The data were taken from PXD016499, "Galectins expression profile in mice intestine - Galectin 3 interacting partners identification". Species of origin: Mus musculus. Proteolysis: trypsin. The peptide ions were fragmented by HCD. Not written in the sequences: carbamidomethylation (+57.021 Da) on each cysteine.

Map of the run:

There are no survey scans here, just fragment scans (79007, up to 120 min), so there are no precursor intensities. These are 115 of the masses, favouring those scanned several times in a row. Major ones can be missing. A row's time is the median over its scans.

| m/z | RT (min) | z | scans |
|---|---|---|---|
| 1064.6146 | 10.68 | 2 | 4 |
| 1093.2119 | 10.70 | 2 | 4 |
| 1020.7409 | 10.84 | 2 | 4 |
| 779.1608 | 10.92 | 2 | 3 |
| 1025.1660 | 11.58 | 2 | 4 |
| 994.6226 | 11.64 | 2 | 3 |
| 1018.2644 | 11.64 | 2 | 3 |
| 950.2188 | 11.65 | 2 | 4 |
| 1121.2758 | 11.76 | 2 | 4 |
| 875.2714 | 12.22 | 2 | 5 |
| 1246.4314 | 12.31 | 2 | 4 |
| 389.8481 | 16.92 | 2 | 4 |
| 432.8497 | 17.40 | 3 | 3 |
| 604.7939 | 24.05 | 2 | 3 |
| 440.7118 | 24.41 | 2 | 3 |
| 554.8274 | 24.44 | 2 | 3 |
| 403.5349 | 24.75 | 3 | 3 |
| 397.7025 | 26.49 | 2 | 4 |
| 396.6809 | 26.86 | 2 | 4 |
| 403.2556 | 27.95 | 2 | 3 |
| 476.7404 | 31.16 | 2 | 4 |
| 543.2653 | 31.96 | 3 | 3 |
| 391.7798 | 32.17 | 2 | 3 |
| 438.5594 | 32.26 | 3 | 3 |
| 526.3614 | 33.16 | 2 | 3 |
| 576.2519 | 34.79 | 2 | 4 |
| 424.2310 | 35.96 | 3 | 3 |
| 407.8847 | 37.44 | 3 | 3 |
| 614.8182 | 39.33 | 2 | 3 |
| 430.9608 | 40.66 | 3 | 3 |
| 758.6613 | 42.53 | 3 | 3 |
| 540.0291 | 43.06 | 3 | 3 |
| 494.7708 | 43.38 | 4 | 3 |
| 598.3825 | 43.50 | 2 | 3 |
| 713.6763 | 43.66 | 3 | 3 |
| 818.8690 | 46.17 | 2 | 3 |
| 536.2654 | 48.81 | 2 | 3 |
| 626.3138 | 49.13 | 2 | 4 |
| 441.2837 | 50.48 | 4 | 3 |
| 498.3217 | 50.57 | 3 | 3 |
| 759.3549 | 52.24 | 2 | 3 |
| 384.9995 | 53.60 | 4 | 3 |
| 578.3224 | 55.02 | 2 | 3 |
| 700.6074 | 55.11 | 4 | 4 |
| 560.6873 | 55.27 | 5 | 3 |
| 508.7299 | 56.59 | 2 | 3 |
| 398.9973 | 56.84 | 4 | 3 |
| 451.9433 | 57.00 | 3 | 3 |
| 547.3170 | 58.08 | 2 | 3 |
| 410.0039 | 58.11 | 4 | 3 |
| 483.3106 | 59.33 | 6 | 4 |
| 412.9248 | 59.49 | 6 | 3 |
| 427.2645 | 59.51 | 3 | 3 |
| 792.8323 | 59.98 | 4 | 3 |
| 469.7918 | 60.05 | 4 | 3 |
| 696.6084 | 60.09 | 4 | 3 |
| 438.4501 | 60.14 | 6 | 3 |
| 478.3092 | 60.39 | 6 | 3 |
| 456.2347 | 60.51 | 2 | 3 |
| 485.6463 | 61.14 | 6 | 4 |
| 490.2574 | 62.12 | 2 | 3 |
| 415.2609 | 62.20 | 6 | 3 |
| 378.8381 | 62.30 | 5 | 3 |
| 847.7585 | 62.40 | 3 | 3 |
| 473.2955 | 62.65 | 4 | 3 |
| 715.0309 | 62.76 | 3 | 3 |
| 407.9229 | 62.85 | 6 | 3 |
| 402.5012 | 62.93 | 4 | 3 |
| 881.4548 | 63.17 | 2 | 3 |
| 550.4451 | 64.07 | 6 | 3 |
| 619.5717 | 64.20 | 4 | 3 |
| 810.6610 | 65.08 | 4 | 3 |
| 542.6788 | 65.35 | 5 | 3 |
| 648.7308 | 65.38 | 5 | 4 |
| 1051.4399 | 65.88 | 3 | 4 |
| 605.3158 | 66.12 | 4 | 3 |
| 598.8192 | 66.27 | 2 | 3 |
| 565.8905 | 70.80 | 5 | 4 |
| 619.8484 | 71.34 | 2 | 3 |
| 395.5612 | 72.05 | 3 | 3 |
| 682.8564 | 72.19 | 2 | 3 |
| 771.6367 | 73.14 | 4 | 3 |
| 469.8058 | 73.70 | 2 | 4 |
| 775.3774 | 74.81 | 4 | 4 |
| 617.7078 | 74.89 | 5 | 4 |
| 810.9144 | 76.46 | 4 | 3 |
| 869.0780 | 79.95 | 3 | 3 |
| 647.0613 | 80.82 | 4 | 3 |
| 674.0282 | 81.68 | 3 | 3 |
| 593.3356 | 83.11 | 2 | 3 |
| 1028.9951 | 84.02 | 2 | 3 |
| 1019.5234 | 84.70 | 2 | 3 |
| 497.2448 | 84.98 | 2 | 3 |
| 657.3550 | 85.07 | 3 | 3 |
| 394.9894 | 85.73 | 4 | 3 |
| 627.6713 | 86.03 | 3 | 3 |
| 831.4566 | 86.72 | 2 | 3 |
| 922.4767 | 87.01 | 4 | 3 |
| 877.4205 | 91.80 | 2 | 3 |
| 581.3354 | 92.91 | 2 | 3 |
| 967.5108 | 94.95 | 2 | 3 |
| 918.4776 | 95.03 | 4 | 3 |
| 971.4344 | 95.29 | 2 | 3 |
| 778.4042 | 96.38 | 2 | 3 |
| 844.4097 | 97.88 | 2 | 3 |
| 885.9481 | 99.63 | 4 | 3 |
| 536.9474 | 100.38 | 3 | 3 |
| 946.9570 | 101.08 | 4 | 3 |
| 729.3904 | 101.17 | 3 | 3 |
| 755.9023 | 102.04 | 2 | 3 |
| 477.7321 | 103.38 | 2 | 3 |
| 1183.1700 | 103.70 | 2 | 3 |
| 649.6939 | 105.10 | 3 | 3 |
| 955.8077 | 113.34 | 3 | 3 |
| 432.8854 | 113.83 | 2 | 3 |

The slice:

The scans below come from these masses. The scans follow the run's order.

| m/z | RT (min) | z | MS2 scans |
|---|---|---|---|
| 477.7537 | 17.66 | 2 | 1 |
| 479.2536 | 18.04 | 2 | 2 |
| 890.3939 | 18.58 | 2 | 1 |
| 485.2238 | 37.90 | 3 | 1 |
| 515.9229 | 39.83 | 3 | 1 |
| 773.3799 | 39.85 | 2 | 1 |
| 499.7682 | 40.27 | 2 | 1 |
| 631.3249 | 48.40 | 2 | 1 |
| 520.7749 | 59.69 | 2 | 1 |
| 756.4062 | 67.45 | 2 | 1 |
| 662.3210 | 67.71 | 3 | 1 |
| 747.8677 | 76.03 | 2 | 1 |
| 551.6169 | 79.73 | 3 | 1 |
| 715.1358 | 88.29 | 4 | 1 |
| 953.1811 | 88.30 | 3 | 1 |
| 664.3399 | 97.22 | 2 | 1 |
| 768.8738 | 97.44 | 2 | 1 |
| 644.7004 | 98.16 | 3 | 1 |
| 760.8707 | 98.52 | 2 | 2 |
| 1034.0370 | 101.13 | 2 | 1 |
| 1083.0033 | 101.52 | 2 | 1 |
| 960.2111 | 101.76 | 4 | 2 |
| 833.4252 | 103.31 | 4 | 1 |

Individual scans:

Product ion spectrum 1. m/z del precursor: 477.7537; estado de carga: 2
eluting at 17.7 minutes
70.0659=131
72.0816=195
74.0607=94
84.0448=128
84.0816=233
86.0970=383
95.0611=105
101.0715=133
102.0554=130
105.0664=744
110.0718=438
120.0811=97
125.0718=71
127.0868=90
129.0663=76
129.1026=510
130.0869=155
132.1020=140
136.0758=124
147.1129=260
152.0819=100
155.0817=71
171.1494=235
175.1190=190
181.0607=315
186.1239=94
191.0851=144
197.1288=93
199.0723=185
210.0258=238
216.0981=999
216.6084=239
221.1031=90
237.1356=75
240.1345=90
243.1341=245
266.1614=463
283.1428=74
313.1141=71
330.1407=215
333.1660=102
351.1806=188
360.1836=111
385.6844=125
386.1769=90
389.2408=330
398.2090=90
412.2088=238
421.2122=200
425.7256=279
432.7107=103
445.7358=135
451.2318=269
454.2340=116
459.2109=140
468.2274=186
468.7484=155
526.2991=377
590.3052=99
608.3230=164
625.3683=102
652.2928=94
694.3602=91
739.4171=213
What each peak is: b2 = 216.0981, immonium H = 110.0718, immonium L/I = 86.0970, y4 = 526.2991, y3 = 389.2408, y7-NH3++ = 425.7256, y2-H2O = 243.1341, b7++ = 412.2088, immonium K-NH3 = 84.0816, b3 = 330.1407, y6 = 739.4171, immonium V = 72.0816, internal-NVH = 351.1806, b2-NH3 = 199.0723, precursor-H2O++ = 468.7484, y1 = 132.1020, immonium Q = 101.0715, immonium E = 102.0554, immonium E-H2O = 84.0448, y5 = 625.3683, b6 = 694.3602, b3-NH3 = 313.1141
Candidates: {"SQNVHKEL": 0.99}

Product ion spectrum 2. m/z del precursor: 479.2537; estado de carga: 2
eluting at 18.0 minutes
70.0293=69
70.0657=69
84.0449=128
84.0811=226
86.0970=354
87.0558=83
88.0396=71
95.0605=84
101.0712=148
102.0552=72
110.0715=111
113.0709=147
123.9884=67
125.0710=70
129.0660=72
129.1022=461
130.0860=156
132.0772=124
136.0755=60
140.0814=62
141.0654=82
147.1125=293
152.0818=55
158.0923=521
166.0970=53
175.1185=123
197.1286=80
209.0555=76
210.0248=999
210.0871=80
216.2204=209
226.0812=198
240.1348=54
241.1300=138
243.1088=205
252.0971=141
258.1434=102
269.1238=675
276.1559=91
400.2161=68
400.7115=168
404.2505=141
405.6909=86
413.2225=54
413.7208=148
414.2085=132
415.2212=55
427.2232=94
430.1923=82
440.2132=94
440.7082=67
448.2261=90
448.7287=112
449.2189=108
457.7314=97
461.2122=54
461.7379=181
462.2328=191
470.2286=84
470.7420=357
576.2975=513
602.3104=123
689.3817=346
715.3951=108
What each peak is: b2 = 269.1238, y5 = 576.2975, y1-H2O = 129.1022, precursor-NH3++ = 470.7420, immonium L/I = 86.0970, y6 = 689.3817, y1 = 147.1125, immonium K-NH3 = 84.0811, y7-NH3++ = 400.7115, y1-NH3 = 130.0860, immonium Q = 101.0712, a1 = 113.0709, b2-NH3 = 252.0971, y3 = 404.2505, a2 = 241.1300, immonium E-H2O = 84.0449, y2-H2O = 258.1434, y2 = 276.1559, immonium N = 87.0558, internal-GDKE = 430.1923, b1 = 141.0654, immonium E = 102.0552, immonium D = 88.0396, y7-H2O++ = 400.2161
Candidates: {"(+26.02)-NQIGDKEK": 0.85}

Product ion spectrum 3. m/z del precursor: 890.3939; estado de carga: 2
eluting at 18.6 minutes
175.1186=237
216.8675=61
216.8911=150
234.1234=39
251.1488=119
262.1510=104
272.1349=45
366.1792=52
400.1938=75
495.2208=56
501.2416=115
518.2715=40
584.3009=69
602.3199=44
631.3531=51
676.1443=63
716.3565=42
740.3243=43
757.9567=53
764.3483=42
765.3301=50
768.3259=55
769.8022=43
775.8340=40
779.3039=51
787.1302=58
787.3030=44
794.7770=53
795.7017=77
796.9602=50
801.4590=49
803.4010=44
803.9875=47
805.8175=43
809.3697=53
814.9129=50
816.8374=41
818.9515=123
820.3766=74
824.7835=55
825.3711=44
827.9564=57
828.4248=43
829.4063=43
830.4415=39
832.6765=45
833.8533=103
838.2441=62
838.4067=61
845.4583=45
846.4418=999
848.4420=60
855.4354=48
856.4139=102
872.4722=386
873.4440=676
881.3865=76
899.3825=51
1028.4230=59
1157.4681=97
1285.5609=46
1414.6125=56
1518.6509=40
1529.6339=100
What each peak is: y1 = 175.1186, b2 = 251.1488, y2 = 262.1510, y14++ = 833.8533, y13 = 1529.6339, y10 = 1157.4681, b7 = 881.3865, y9 = 1028.4230, y12 = 1414.6125, b4 = 495.2208, b3 = 366.1792, y8 = 899.3825, y13++ = 765.3301, y11 = 1285.5609, b13 = 1518.6509
Candidates: {"LHDEKEETSGNYDSR": 0.99}

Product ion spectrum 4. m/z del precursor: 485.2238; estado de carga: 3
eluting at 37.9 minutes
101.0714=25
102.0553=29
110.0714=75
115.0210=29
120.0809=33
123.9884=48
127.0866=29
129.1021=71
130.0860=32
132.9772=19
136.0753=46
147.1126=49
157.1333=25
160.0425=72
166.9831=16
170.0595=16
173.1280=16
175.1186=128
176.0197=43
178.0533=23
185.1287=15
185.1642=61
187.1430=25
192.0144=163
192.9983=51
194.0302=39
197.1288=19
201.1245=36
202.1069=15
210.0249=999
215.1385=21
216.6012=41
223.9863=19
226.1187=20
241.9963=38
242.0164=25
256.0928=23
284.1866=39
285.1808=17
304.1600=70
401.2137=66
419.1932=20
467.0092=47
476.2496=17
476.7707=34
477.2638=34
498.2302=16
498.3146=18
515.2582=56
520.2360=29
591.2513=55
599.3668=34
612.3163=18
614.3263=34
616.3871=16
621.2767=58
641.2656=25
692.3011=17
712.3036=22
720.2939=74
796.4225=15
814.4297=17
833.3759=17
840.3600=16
What each peak is: y1 = 175.1186, b6 = 720.2939, y2 = 304.1600, y5 = 621.2767, b5 = 591.2513, immonium F = 120.0809, immonium E = 102.0553, y4 = 520.2360, y3 = 419.1932, b7 = 833.3759, a6 = 692.3011
Candidates: {"RFDGDELTTDER": 0.90}

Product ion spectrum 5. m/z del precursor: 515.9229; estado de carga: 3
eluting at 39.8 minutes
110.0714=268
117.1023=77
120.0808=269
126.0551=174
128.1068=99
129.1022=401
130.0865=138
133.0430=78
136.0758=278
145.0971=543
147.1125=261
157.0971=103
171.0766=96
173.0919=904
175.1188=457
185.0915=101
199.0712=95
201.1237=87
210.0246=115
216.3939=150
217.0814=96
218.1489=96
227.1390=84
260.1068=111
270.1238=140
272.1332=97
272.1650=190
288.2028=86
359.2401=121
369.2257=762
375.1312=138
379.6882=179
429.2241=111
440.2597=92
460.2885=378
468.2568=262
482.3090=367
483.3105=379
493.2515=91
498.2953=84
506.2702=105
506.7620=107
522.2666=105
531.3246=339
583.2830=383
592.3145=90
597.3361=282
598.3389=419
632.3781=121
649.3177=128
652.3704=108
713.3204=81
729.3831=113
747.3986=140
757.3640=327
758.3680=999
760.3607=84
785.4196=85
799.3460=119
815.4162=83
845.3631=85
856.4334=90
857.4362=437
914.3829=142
What each peak is: y1 = 175.1188, b5 = 583.2830, y4 = 460.2885, y5 = 531.3246, b4 = 468.2568, b8 = 914.3829, y7 = 747.3986, y6 = 632.3781, y3 = 359.2401, y7-H2O = 729.3831, b2 = 272.1332, a4 = 440.2597, y2 = 288.2028
Candidates: {"RDPVDTDDTATALR": 0.99}
Likely also present: TAVCDIPPR (2+, m/z 514.76): b2 = 173.0919, y3 = 369.2257, y4 = 482.3090, y5 = 597.3361, y6 = 757.3640, y7 = 856.4334

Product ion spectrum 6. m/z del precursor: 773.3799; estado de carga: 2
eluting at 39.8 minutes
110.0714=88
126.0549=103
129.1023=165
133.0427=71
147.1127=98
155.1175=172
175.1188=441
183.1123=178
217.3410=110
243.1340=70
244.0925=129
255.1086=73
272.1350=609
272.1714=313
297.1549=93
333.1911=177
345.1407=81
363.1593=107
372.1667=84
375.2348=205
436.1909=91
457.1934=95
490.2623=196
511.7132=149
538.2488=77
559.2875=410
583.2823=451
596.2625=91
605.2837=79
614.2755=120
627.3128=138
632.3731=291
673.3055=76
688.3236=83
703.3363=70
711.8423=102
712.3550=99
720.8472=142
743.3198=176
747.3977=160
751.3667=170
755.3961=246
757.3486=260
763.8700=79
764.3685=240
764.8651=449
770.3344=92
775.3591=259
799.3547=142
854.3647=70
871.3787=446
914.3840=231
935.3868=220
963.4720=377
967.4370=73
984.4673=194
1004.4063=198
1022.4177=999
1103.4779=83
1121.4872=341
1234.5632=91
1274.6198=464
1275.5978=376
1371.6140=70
Same neutral mass as scan 5, at another charge and at about the same time. Recurring here: scan 5's b2, b5, b8, y1, y6 and y7.
What each peak is: b2 = 272.1350, y12 = 1274.6198, b5 = 583.2823, precursor-NH3++ = 764.8651, y1 = 175.1188, y9 = 963.4720, y6 = 632.3731, precursor-H2O++ = 764.3685, b8 = 914.3840, y7 = 747.3977, b7 = 799.3547, b2-NH3 = 255.1086
Candidates: {"RDPVDTDDTATALR": 0.90}

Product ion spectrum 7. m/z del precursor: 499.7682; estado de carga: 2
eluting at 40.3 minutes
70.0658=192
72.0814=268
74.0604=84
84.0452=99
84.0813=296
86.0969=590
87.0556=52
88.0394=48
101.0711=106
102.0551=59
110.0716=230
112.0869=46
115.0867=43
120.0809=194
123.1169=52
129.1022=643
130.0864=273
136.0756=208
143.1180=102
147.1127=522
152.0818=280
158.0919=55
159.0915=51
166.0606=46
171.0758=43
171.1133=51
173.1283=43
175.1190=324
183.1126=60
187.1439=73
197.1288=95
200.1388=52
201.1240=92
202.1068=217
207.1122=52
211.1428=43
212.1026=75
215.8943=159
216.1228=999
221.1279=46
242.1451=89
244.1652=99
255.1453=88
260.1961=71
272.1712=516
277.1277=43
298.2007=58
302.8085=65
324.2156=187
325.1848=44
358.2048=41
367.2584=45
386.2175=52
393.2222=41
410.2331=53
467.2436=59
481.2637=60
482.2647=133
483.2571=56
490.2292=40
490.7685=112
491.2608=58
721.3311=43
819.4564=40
What each peak is: y1-H2O = 129.1022, immonium L/I = 86.0969, y1 = 147.1127, immonium K-NH3 = 84.0813, a1 = 152.0818, y1-NH3 = 130.0864, immonium V = 72.0814, immonium H = 110.0716, immonium Y = 136.0756, immonium P = 70.0658, precursor-H2O++ = 490.7685, immonium E-H2O = 84.0452, y2 = 260.1961, immonium E = 102.0551, precursor-NH3++ = 491.2608, y7++ = 410.2331, b6-H2O = 721.3311, b2 = 277.1277, y7 = 819.4564
Candidates: {"(+42.01)-HPYEVAIK": 0.45}

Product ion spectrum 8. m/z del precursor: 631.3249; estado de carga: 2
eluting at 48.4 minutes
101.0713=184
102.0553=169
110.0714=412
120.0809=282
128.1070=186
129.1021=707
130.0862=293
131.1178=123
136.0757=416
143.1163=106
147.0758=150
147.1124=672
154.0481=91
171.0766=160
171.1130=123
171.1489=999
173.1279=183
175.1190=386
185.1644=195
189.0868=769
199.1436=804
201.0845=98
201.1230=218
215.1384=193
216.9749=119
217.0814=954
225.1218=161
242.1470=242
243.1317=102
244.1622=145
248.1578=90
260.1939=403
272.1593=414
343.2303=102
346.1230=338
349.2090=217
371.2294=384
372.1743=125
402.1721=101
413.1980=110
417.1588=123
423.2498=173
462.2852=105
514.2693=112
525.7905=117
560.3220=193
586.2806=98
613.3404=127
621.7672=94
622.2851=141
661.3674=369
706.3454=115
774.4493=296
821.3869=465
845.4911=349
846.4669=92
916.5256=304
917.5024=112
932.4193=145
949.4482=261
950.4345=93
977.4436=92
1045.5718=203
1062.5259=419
What each peak is: b2 = 217.0814, a2 = 189.0868, y1-H2O = 129.1021, y1 = 147.1124, b8-H2O = 821.3869, immonium Y = 136.0757, immonium H = 110.0714, y2 = 260.1939, y5 = 661.3674, y7 = 845.4911, b3 = 346.1230, y8 = 916.5256, y6 = 774.4493, y1-NH3 = 130.0862, y9 = 1045.5718, internal-IT = 215.1384, y4 = 560.3220, y7++ = 423.2498, immonium E = 102.0553, b4 = 417.1588
Candidates: {"SEEAAITHYLK": 0.99}

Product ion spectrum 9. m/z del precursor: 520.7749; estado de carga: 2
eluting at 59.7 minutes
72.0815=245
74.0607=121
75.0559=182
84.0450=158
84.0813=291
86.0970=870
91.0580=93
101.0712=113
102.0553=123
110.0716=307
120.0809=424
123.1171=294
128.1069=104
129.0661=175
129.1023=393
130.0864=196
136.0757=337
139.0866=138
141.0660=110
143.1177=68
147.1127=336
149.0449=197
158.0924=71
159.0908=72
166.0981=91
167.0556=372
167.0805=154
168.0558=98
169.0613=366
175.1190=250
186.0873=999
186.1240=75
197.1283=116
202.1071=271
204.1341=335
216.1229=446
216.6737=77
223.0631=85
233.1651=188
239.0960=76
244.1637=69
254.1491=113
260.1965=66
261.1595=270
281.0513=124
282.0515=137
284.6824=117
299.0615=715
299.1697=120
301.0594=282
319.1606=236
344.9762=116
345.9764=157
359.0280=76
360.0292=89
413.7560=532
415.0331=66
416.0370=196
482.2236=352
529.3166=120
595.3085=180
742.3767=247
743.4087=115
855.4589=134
What each peak is: b2 = 186.0873, immonium L/I = 86.0970, immonium F = 120.0809, y1-H2O = 129.1023, b2-NH3 = 169.0613, y4 = 482.2236, immonium Y = 136.0757, y1 = 147.1127, y2 = 204.1341, immonium K-NH3 = 84.0813, y6 = 742.3767, y3 = 319.1606, y1-NH3 = 130.0864, y5 = 595.3085, immonium Q-NH3 = 84.0450, y7 = 855.4589, b3 = 299.1697, immonium Q = 101.0712, y2-H2O = 186.1240, a2 = 158.0924
Candidates: {"GQIFIYDGK": 0.99}

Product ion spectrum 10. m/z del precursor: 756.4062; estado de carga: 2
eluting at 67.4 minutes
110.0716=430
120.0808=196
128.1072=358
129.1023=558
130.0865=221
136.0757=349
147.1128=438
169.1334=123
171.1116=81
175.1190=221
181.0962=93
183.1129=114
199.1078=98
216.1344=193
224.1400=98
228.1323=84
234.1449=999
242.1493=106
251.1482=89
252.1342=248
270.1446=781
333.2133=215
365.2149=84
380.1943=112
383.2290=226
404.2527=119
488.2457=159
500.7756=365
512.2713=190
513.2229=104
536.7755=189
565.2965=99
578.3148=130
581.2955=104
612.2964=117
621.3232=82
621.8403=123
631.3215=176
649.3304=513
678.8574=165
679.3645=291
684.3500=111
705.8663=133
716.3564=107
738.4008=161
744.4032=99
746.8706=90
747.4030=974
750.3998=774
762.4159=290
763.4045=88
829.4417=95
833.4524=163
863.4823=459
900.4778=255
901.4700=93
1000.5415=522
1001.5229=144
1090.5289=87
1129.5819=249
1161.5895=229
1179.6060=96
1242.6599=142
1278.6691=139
What each peak is: y2 = 234.1449, precursor-H2O++ = 747.4030, b2 = 270.1446, y8 = 750.3998, y1-H2O = 129.1023, y10 = 1000.5415, b5 = 649.3304, y9 = 863.4823, y1 = 147.1128, immonium H = 110.0716, y10++ = 500.7756, a1 = 128.1072, y7 = 679.3645, b6 = 762.4159, y11 = 1129.5819, b2-H2O = 252.1342, b11-H2O = 1161.5895, b3 = 383.2290, y1-NH3 = 130.0865, y3 = 333.2133, y2-H2O = 216.1344, b4 = 512.2713, b5-H2O = 631.3215, y13++ = 678.8574, b7 = 833.4524, y12 = 1242.6599, b12 = 1278.6691, y6 = 578.3148, y12++ = 621.8403, y4 = 404.2527, internal-LEH = 380.1943, a2 = 242.1493, b11-H2O++ = 581.2955, b6-H2O = 744.4032, y11++ = 565.2965, b11 = 1179.6060, internal-HI = 251.1482, b3-H2O = 365.2149, internal-NL = 228.1323, internal-AV = 171.1116
Candidates: {"(+42.01)-LNLEHIATSSAVSK": 0.85}

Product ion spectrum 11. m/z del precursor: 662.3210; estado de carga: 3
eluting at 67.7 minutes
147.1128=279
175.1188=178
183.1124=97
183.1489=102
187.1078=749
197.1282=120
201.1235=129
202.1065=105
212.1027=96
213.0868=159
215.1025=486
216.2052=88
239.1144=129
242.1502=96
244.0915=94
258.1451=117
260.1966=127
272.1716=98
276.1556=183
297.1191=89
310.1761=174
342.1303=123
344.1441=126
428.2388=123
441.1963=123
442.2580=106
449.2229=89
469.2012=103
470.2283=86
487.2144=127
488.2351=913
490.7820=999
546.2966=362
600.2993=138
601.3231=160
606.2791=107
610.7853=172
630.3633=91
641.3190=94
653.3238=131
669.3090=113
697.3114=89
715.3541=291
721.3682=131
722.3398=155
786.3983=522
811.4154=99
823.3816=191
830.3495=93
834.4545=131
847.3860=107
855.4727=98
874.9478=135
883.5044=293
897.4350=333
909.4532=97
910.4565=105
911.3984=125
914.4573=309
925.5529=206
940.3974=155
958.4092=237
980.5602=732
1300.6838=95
What each peak is: y4 = 488.2351, y7 = 786.3983, y8-NH3 = 897.4350, y8 = 914.4573, y1 = 147.1128, b9 = 958.4092, y2 = 276.1556, y5 = 601.3231, b9-H2O = 940.3974, b6 = 600.2993, b5 = 487.2144, internal-LDD = 344.1441, internal-PDE = 342.1303, y2-H2O = 258.1451, b5-H2O = 469.2012, b3-H2O = 212.1027, b8 = 830.3495, y8-NH3++ = 449.2229, b7-H2O = 697.3114, y4-H2O = 470.2283
Candidates: {"AGTQELDDQIQANLPDEK": 0.99}

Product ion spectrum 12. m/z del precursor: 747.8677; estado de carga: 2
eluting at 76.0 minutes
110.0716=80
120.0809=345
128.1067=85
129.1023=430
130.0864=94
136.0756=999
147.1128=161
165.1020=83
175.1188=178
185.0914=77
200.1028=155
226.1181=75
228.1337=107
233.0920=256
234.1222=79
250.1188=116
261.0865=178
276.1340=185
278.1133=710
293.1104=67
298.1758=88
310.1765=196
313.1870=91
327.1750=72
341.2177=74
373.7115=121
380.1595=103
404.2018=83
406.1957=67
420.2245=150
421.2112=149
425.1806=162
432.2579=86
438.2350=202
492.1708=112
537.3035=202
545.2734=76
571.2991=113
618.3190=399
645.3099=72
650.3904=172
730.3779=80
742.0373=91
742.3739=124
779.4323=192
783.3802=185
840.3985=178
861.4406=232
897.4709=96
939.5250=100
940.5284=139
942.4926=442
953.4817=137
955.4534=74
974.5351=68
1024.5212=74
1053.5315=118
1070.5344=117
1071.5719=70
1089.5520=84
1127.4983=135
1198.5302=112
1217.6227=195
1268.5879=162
What each peak is: immonium Y = 136.0756, b2 = 278.1133, y7 = 942.4926, y1-H2O = 129.1023, immonium F = 120.0809, y3 = 438.2350, y4 = 537.3035, y2 = 310.1765, y9 = 1217.6227, y6 = 779.4323, internal-FQ = 276.1340, b2-NH3 = 261.0865, y5 = 650.3904, b3 = 425.1806, y1 = 147.1128, y3-H2O = 420.2245, y3-NH3 = 421.2112, y8-NH3 = 1053.5315, a2 = 250.1188, internal-VQ = 228.1337, y1-NH3 = 130.0864, internal-LVQ = 341.2177, internal-YEL = 406.1957
Candidates: {"YNFQYELVQYK": 0.99}

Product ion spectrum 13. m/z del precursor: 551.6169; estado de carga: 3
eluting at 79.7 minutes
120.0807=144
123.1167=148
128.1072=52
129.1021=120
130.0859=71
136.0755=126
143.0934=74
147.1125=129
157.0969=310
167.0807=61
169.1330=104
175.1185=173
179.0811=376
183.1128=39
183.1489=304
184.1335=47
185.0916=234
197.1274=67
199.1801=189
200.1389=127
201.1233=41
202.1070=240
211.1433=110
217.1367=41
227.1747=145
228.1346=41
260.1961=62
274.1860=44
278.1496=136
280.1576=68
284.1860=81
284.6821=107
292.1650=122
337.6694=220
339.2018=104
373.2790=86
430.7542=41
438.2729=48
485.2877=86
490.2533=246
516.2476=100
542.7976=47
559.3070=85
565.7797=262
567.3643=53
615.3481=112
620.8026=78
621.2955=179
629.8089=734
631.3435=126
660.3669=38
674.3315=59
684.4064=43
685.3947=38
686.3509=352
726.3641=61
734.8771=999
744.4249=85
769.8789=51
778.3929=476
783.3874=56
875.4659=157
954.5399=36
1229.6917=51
What each peak is: y12++ = 734.8771, y10++ = 629.8089, y13++ = 778.3929, y11++ = 686.3509, a2 = 157.0969, internal-PI-CO = 183.1489, y9++ = 565.7797, y12+++ = 490.2533, y3++ = 202.1070, b2 = 185.0916, y5++ = 337.6694, y10-NH3++ = 621.2955, y1 = 175.1185, internal-QV-CO = 200.1389, internal-PI = 211.1433, internal-PIQ = 339.2018, y8++ = 516.2476, y4 = 559.3070, y10-H2O++ = 620.8026, y4++ = 280.1576, y12-NH3++ = 726.3641, b2-H2O = 167.0807, y5 = 674.3315, y13-NH3++ = 769.8789, internal-PIQV = 438.2729, internal-QV = 228.1346
Candidates: {"PSPIQVIEDDRNNR": 0.99}

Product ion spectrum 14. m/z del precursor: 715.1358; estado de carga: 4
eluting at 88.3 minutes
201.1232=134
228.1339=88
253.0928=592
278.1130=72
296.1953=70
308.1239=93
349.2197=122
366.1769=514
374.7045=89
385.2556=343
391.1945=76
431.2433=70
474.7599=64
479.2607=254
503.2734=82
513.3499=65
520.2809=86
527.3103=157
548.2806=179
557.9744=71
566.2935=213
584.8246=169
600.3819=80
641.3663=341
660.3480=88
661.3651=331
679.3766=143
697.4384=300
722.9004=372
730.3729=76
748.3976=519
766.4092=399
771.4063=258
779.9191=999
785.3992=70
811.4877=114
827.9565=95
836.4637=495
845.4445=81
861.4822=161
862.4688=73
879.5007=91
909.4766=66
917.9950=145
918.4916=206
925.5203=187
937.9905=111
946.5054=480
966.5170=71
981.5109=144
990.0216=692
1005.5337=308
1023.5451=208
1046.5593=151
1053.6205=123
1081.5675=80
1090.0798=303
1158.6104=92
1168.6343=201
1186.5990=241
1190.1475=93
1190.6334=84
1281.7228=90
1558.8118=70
What each peak is: y13++ = 779.9191, y17++ = 990.0216, b2 = 253.0928, b7-H2O = 748.3976, b3 = 366.1769, y14++ = 836.4637, y16++ = 946.5054, b7 = 766.4092, y12++ = 722.9004, y3 = 385.2556, y11++ = 641.3663, b6-H2O = 661.3651, b10-H2O = 1005.5337, y19++ = 1090.0798, y6 = 697.4384, y13-NH3++ = 771.4063, b4 = 479.2607, b11 = 1186.5990, b5 = 566.2935, b10 = 1023.5451, y15++ M+1 = 918.4916, y10 = 1168.6343, y8 = 925.5203, b5-H2O = 548.2806, y10++ = 584.8246, b8-H2O = 861.4822, y9++ = 527.3103, y18++ = 1046.5593, y15++ = 917.9950, y17-NH3++ = 981.5109, b6 = 679.3766, internal-LS = 201.1232, y9 = 1053.6205, y6++ = 349.2197, y7 = 811.4877, y16-NH3++ = 937.9905, y14-NH3++ = 827.9565, y21++ = 1190.1475, internal-SGY = 308.1239, a11 = 1158.6104, b8 = 879.5007, y11 = 1281.7228, b7-H2O++ = 374.7045, y17+++ = 660.3480, internal-IN = 228.1339, y13+++ = 520.2809, b10-H2O++ = 503.2734, b15++ = 845.4445, y5 = 600.3819, y19-NH3++ = 1081.5675, internal-YIN = 391.1945, internal-NY = 278.1130, b9 = 966.5170, y14+++ = 557.9744, b8-H2O++ = 431.2433, y15-NH3++ = 909.4766, y4 = 513.3499, b9-H2O++ = 474.7599
Candidates: {"DHLLSISLSGYINYLDKNNPSKPLR": 0.99}

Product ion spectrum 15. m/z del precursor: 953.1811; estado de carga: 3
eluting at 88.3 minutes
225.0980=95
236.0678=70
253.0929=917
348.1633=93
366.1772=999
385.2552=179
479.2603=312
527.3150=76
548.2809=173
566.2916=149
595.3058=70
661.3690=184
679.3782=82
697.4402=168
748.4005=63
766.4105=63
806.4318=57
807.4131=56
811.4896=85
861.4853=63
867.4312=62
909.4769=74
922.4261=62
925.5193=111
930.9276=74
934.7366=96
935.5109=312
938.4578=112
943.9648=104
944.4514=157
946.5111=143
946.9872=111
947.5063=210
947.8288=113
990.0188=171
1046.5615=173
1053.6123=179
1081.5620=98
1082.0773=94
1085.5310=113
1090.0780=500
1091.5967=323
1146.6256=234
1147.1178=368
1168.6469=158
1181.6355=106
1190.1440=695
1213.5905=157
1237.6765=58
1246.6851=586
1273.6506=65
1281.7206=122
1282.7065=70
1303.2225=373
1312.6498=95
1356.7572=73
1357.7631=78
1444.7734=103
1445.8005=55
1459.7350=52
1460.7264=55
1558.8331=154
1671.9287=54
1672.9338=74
Same neutral mass as scan 14, in a different charge state and at about the same time. The peaks in common include that scan's y9++, y10, y11, y16++, y17++, y18++, y19++ and y21++.
What each peak is: b3 = 366.1772, b2 = 253.0929, y21++ = 1190.1440, y22++ = 1246.6851, y19++ = 1090.0780, y23++ = 1303.2225, y20++ M+1 = 1147.1178, b4 = 479.2603, y20++ = 1146.6256, precursor-NH3+++ = 947.5063, b6-H2O = 661.3690, y3 = 385.2552, y9 = 1053.6123, y18++ = 1046.5615, b5-H2O = 548.2809, y17++ = 990.0188, y6 = 697.4402, y10 = 1168.6469, y13 = 1558.8331, b5 = 566.2916, y16++ = 946.5111, y11 = 1281.7206, y8 = 925.5193, y21-NH3++ = 1181.6355, y12 = 1444.7734, y19-NH3++ = 1081.5620, a2 = 225.0980, b3-H2O = 348.1633, y7 = 811.4896, b6 = 679.3782, y9++ = 527.3150, y15-NH3++ = 909.4769, y14 M+1 = 1672.9338, b8-H2O = 861.4853, b7 = 766.4105, b7-H2O = 748.4005, y22-H2O++ = 1237.6765, y14 = 1671.9287
Candidates: {"DHLLSISLSGYINYLDKNNPSKPLR": 0.99}

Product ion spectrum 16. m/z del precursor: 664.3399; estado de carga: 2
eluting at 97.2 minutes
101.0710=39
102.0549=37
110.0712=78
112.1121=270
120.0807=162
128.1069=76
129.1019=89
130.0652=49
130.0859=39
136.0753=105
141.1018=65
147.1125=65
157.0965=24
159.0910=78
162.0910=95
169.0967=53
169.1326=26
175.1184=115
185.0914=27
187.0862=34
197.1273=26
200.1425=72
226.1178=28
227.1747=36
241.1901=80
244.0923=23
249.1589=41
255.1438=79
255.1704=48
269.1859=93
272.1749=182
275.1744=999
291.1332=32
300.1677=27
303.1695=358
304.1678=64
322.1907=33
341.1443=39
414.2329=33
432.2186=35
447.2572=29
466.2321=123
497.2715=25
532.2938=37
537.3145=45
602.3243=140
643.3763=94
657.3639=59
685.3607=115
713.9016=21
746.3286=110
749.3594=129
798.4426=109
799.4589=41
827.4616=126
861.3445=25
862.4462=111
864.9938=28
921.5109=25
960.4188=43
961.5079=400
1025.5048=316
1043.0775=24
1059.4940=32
What each peak is: a2 = 275.1744, y8-CH4SO = 961.5079, b2 = 303.1695, y8 = 1025.5048, y5 = 602.3243, y6 = 749.3594, b3 = 466.2321, y1 = 175.1184, y6-CH4SO = 685.3607, y7 = 862.4462, y7-CH4SO = 798.4426, immonium Y = 136.0753, a1 = 162.0910, immonium Q = 101.0710, immonium E = 102.0549, y3 = 432.2186
Candidates: {"(+26.02)-YIYIM(+15.99)GIQER": 0.85}

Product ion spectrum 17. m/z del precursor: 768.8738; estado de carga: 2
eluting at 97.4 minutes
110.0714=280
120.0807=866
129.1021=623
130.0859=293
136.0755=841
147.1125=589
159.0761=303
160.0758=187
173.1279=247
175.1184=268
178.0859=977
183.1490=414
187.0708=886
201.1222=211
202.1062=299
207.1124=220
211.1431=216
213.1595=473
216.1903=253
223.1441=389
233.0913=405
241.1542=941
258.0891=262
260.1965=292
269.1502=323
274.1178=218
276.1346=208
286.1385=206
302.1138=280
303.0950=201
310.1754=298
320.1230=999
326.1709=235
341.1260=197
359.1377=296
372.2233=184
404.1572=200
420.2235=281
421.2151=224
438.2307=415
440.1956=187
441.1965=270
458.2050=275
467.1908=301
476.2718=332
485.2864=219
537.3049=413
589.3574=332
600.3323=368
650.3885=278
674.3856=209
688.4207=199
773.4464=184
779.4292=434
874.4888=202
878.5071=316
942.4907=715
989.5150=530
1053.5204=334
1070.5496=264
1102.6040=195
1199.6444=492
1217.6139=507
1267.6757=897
Relative to scan 12, the neutral mass is about 42.01 Da heavier. Shared peaks include that scan's y1, y2, y3, y4, y5, y6, y7 and y9. Moved by the same mass: scan 12's b2 to 320.1230, b3 to 467.1908.
What each peak is: b2 = 320.1230, a1 = 178.0859, immonium F = 120.0807, immonium Y = 136.0755, y7 = 942.4907, y1-H2O = 129.1021, y1 = 147.1125, y9 = 1217.6139, y6 = 779.4292, y3 = 438.2307, y4 = 537.3049, y8-NH3 = 1053.5204, b3 = 467.1908, y2 = 310.1754, y1-NH3 = 130.0859, y3-H2O = 420.2235, b2-H2O = 302.1138, y5 = 650.3885, y8 = 1070.5496, b2-NH3 = 303.0950
Candidates: {"(+42.01)-YNFQYELVQYK": 0.60}

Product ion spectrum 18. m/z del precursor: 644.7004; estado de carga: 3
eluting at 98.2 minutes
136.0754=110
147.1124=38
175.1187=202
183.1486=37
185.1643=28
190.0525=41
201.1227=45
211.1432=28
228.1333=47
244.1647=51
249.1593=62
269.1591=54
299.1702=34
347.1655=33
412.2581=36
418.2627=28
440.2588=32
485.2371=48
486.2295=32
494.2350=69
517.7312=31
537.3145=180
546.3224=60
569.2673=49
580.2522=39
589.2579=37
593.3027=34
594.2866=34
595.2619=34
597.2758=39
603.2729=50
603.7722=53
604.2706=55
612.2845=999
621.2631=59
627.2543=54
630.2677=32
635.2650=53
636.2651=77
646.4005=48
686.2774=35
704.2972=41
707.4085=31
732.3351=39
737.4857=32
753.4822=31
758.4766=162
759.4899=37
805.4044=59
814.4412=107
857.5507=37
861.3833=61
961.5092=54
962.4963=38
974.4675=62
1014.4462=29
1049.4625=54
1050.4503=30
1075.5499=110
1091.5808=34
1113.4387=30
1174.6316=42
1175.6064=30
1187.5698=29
What each peak is: y7 = 758.4766, b9 = 1075.5499, b7 = 814.4412, b4++ = 249.1593, y5 = 546.3224, b8 = 961.5092, b2 = 228.1333, y4-NH3++ = 201.1227, b10 = 1174.6316, y1 = 147.1124, y8 = 857.5507, y4 = 418.2627
Candidates: {"LNRLTTDFNVIVQALSK": 0.99}

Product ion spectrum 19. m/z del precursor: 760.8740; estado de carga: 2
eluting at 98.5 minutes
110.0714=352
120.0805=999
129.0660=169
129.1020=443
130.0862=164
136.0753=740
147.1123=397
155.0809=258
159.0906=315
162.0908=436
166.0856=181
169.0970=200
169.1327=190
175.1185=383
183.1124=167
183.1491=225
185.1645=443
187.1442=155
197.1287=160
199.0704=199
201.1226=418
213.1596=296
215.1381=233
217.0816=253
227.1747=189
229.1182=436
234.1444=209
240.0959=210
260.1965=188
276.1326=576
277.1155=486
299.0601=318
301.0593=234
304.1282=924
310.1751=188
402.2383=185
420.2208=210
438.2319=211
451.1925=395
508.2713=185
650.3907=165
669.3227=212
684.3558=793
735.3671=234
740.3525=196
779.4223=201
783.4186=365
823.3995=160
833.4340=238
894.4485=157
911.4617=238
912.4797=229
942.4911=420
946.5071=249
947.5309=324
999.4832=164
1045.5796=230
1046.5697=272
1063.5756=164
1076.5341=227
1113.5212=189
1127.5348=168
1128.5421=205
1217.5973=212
Compared with scan 12, this peptide measures about 26.01 Da heavier. Shared peaks include that scan's y1, y2, y3, y5, y6, y7 and y9. Shifted by that mass: that scan's b2 to 304.1282, b3 to 451.1925.
What each peak is: immonium F = 120.0805, b2 = 304.1282, immonium Y = 136.0753, a2 = 276.1326, y1-H2O = 129.1020, a1 = 162.0908, y7 = 942.4911, y1 = 147.1123, b3 = 451.1925, y9 = 1217.5973, y3 = 438.2319, y3-H2O = 420.2208, y6 = 779.4223, y2 = 310.1751, y5 = 650.3907, y1-NH3 = 130.0862
Candidates: {"(+26.02)-YNFQYELVQYK": 0.90}

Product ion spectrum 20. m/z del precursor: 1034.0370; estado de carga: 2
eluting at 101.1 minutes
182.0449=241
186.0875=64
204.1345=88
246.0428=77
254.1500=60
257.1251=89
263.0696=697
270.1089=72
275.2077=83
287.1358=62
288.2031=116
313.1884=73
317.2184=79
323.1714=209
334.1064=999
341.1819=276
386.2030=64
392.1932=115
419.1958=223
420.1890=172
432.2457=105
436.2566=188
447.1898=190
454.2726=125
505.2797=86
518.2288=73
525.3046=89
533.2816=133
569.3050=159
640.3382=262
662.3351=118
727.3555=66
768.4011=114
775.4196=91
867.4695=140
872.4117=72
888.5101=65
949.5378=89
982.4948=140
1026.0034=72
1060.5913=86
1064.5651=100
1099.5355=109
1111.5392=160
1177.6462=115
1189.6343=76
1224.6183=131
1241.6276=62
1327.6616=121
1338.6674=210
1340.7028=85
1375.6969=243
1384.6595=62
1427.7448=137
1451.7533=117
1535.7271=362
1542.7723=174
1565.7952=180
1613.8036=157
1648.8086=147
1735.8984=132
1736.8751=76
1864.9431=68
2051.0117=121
What each peak is: b4 = 341.1819, b4-H2O = 323.1714, b5-H2O = 436.2566, y13 = 1542.7723, y14 = 1613.8036, y12 = 1427.7448, y10 = 1177.6462, y9 = 1064.5651, y8 = 949.5378, b6 = 525.3046, y11 = 1340.7028, y2 = 275.2077, a4 = 313.1884, b9-H2O = 872.4117, b8 = 727.3555, b3 = 254.1500
Candidates: {"(+26.02)-LGGSLADSYLDEGFLLDKK": 0.85}

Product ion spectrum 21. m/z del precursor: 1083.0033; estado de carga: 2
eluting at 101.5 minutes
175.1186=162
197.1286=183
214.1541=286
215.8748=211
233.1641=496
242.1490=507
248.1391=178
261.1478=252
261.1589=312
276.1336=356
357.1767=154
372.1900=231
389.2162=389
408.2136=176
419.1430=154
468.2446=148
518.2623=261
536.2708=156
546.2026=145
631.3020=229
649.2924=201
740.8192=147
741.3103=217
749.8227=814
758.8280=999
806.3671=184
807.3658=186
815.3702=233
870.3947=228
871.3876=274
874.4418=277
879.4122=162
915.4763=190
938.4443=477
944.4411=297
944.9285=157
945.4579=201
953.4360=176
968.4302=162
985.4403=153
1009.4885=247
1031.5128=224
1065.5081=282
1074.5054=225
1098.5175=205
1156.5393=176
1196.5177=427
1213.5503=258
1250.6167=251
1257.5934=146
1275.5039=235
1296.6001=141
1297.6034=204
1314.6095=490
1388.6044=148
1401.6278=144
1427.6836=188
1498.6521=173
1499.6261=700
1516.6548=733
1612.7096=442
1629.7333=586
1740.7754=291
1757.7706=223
What each peak is: y11 = 1314.6095, y7 = 938.4443, y7-CH4SO = 874.4418, y11-CH4SO = 1250.6167, y8 = 1009.4885, precursor-NH3++ = 1074.5054, y11-NH3 = 1297.6034, y11-NH3++ = 649.2924, y12 = 1427.6836, b11 = 1156.5393, y10 = 1257.5934, y11-H2O = 1296.6001
Candidates: {"SASNYSQLGTFAPM(+15.99)WDVFK": 0.90}

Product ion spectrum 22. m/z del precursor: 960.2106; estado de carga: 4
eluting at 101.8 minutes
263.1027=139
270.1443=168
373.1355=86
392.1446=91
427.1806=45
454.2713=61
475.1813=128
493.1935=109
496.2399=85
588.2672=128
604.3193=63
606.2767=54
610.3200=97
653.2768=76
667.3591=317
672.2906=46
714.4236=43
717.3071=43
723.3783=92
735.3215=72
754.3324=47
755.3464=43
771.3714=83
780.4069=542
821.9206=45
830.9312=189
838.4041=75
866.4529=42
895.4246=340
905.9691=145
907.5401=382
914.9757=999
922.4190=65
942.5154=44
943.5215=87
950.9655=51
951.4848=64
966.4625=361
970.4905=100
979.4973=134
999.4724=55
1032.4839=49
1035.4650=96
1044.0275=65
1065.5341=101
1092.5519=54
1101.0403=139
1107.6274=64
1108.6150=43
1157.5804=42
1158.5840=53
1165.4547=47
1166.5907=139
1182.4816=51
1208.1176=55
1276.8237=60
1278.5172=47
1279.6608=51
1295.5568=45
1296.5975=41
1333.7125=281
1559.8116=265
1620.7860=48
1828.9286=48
What each peak is: y17++ = 914.9757, y14++ = 780.4069, y8 = 907.5401, y12++ = 667.3591, y12 = 1333.7125, y14 = 1559.8116, y15++ = 830.9312, internal-PAT = 270.1443, y17-H2O++ = 905.9691, y20++ = 1101.0403, b2 = 263.1027, y18++ = 979.4973, b5-H2O = 588.2672, b4-H2O = 475.1813, b4 = 493.1935, y18-H2O++ = 970.4905, y17+++ = 610.3200, b3 = 392.1446, internal-NEE = 373.1355, internal-PATPE = 496.2399, internal-PEPEAE = 653.2768, b6 = 735.3215, y19++ = 1044.0275, y10 = 1107.6274, y8++ = 454.2713, y22++ = 1208.1176, b5 = 606.2767, b9 = 1182.4816, y17 = 1828.9286, b9-NH3 = 1165.4547, y15-H2O++ = 821.9206, internal-EEPA = 427.1806, b10 = 1295.5568, b6-H2O = 717.3071, y21++ = 1157.5804, y16++ = 866.4529
Candidates: {"DFETLENWM(+15.99)LQTLNEEPATPEPEAEPPRAPELK": 0.99}

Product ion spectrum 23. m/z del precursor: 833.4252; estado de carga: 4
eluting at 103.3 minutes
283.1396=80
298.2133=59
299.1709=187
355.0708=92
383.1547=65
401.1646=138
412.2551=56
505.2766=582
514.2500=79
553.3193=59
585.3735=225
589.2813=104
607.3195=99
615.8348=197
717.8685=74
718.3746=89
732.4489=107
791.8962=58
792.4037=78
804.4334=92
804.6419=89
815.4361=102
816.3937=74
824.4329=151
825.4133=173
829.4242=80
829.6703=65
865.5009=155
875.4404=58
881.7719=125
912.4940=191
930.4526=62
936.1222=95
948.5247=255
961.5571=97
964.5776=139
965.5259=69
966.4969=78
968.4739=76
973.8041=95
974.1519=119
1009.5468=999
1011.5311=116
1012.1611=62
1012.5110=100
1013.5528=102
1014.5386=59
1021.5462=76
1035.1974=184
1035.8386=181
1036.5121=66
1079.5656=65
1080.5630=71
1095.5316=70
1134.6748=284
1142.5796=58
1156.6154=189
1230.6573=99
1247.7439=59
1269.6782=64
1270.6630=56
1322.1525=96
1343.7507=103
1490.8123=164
What each peak is: y5 = 585.3735, b3 = 299.1709, y28+++ = 1035.1974, y24+++ = 881.7719, y6 = 732.4489, y9 = 1013.5528, y24++ = 1322.1525, y25+++ = 936.1222, y26+++ = 973.8041, y14++ M+1 = 792.4037, y14++ = 791.8962, y10 = 1142.5796, b4 = 412.2551, y11 = 1270.6630
Candidates: {"VQALIYPALQALDTNVPSQQEGSHFPVLTR with a calcium ion in place of two protons (+37.947 Da); the site is not settled": 0.40}

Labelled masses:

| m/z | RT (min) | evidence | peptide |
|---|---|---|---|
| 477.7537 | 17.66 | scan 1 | SQNVHKEL |
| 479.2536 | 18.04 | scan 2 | (+26.02)-NQIGDKEK |
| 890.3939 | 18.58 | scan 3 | LHDEKEETSGNYDSR |
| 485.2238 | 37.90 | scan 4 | RFDGDELTTDER |
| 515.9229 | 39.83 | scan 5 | RDPVDTDDTATALR |
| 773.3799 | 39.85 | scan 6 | RDPVDTDDTATALR |
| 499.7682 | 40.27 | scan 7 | (+42.01)-HPYEVAIK (only a guess) |
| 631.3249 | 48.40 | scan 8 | SEEAAITHYLK |
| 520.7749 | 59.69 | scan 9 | GQIFIYDGK |
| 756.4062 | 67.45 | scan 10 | (+42.01)-LNLEHIATSSAVSK |
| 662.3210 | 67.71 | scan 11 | AGTQELDDQIQANLPDEK |
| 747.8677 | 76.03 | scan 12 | YNFQYELVQYK |
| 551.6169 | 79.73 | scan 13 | PSPIQVIEDDRNNR |
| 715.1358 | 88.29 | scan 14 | DHLLSISLSGYINYLDKNNPSKPLR |
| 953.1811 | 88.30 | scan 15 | DHLLSISLSGYINYLDKNNPSKPLR |
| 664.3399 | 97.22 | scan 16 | (+26.02)-YIYIM(+15.99)GIQER |
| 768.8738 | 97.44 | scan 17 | (+42.01)-YNFQYELVQYK (uncertain) |
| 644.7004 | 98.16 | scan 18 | LNRLTTDFNVIVQALSK |
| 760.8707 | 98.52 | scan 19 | (+26.02)-YNFQYELVQYK |
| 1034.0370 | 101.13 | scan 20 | (+26.02)-LGGSLADSYLDEGFLLDKK |
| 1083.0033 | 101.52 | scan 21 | SASNYSQLGTFAPM(+15.99)WDVFK |
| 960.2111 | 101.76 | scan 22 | DFETLENWM(+15.99)LQTLNEEPATPEPEAEPPRAPELK |
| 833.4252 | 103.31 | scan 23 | VQALIYPALQALDTNVPSQQEGSHFPVLTR, carrying a calcium ion in place of two protons (+37.947 Da) at an undetermined site (only a guess) |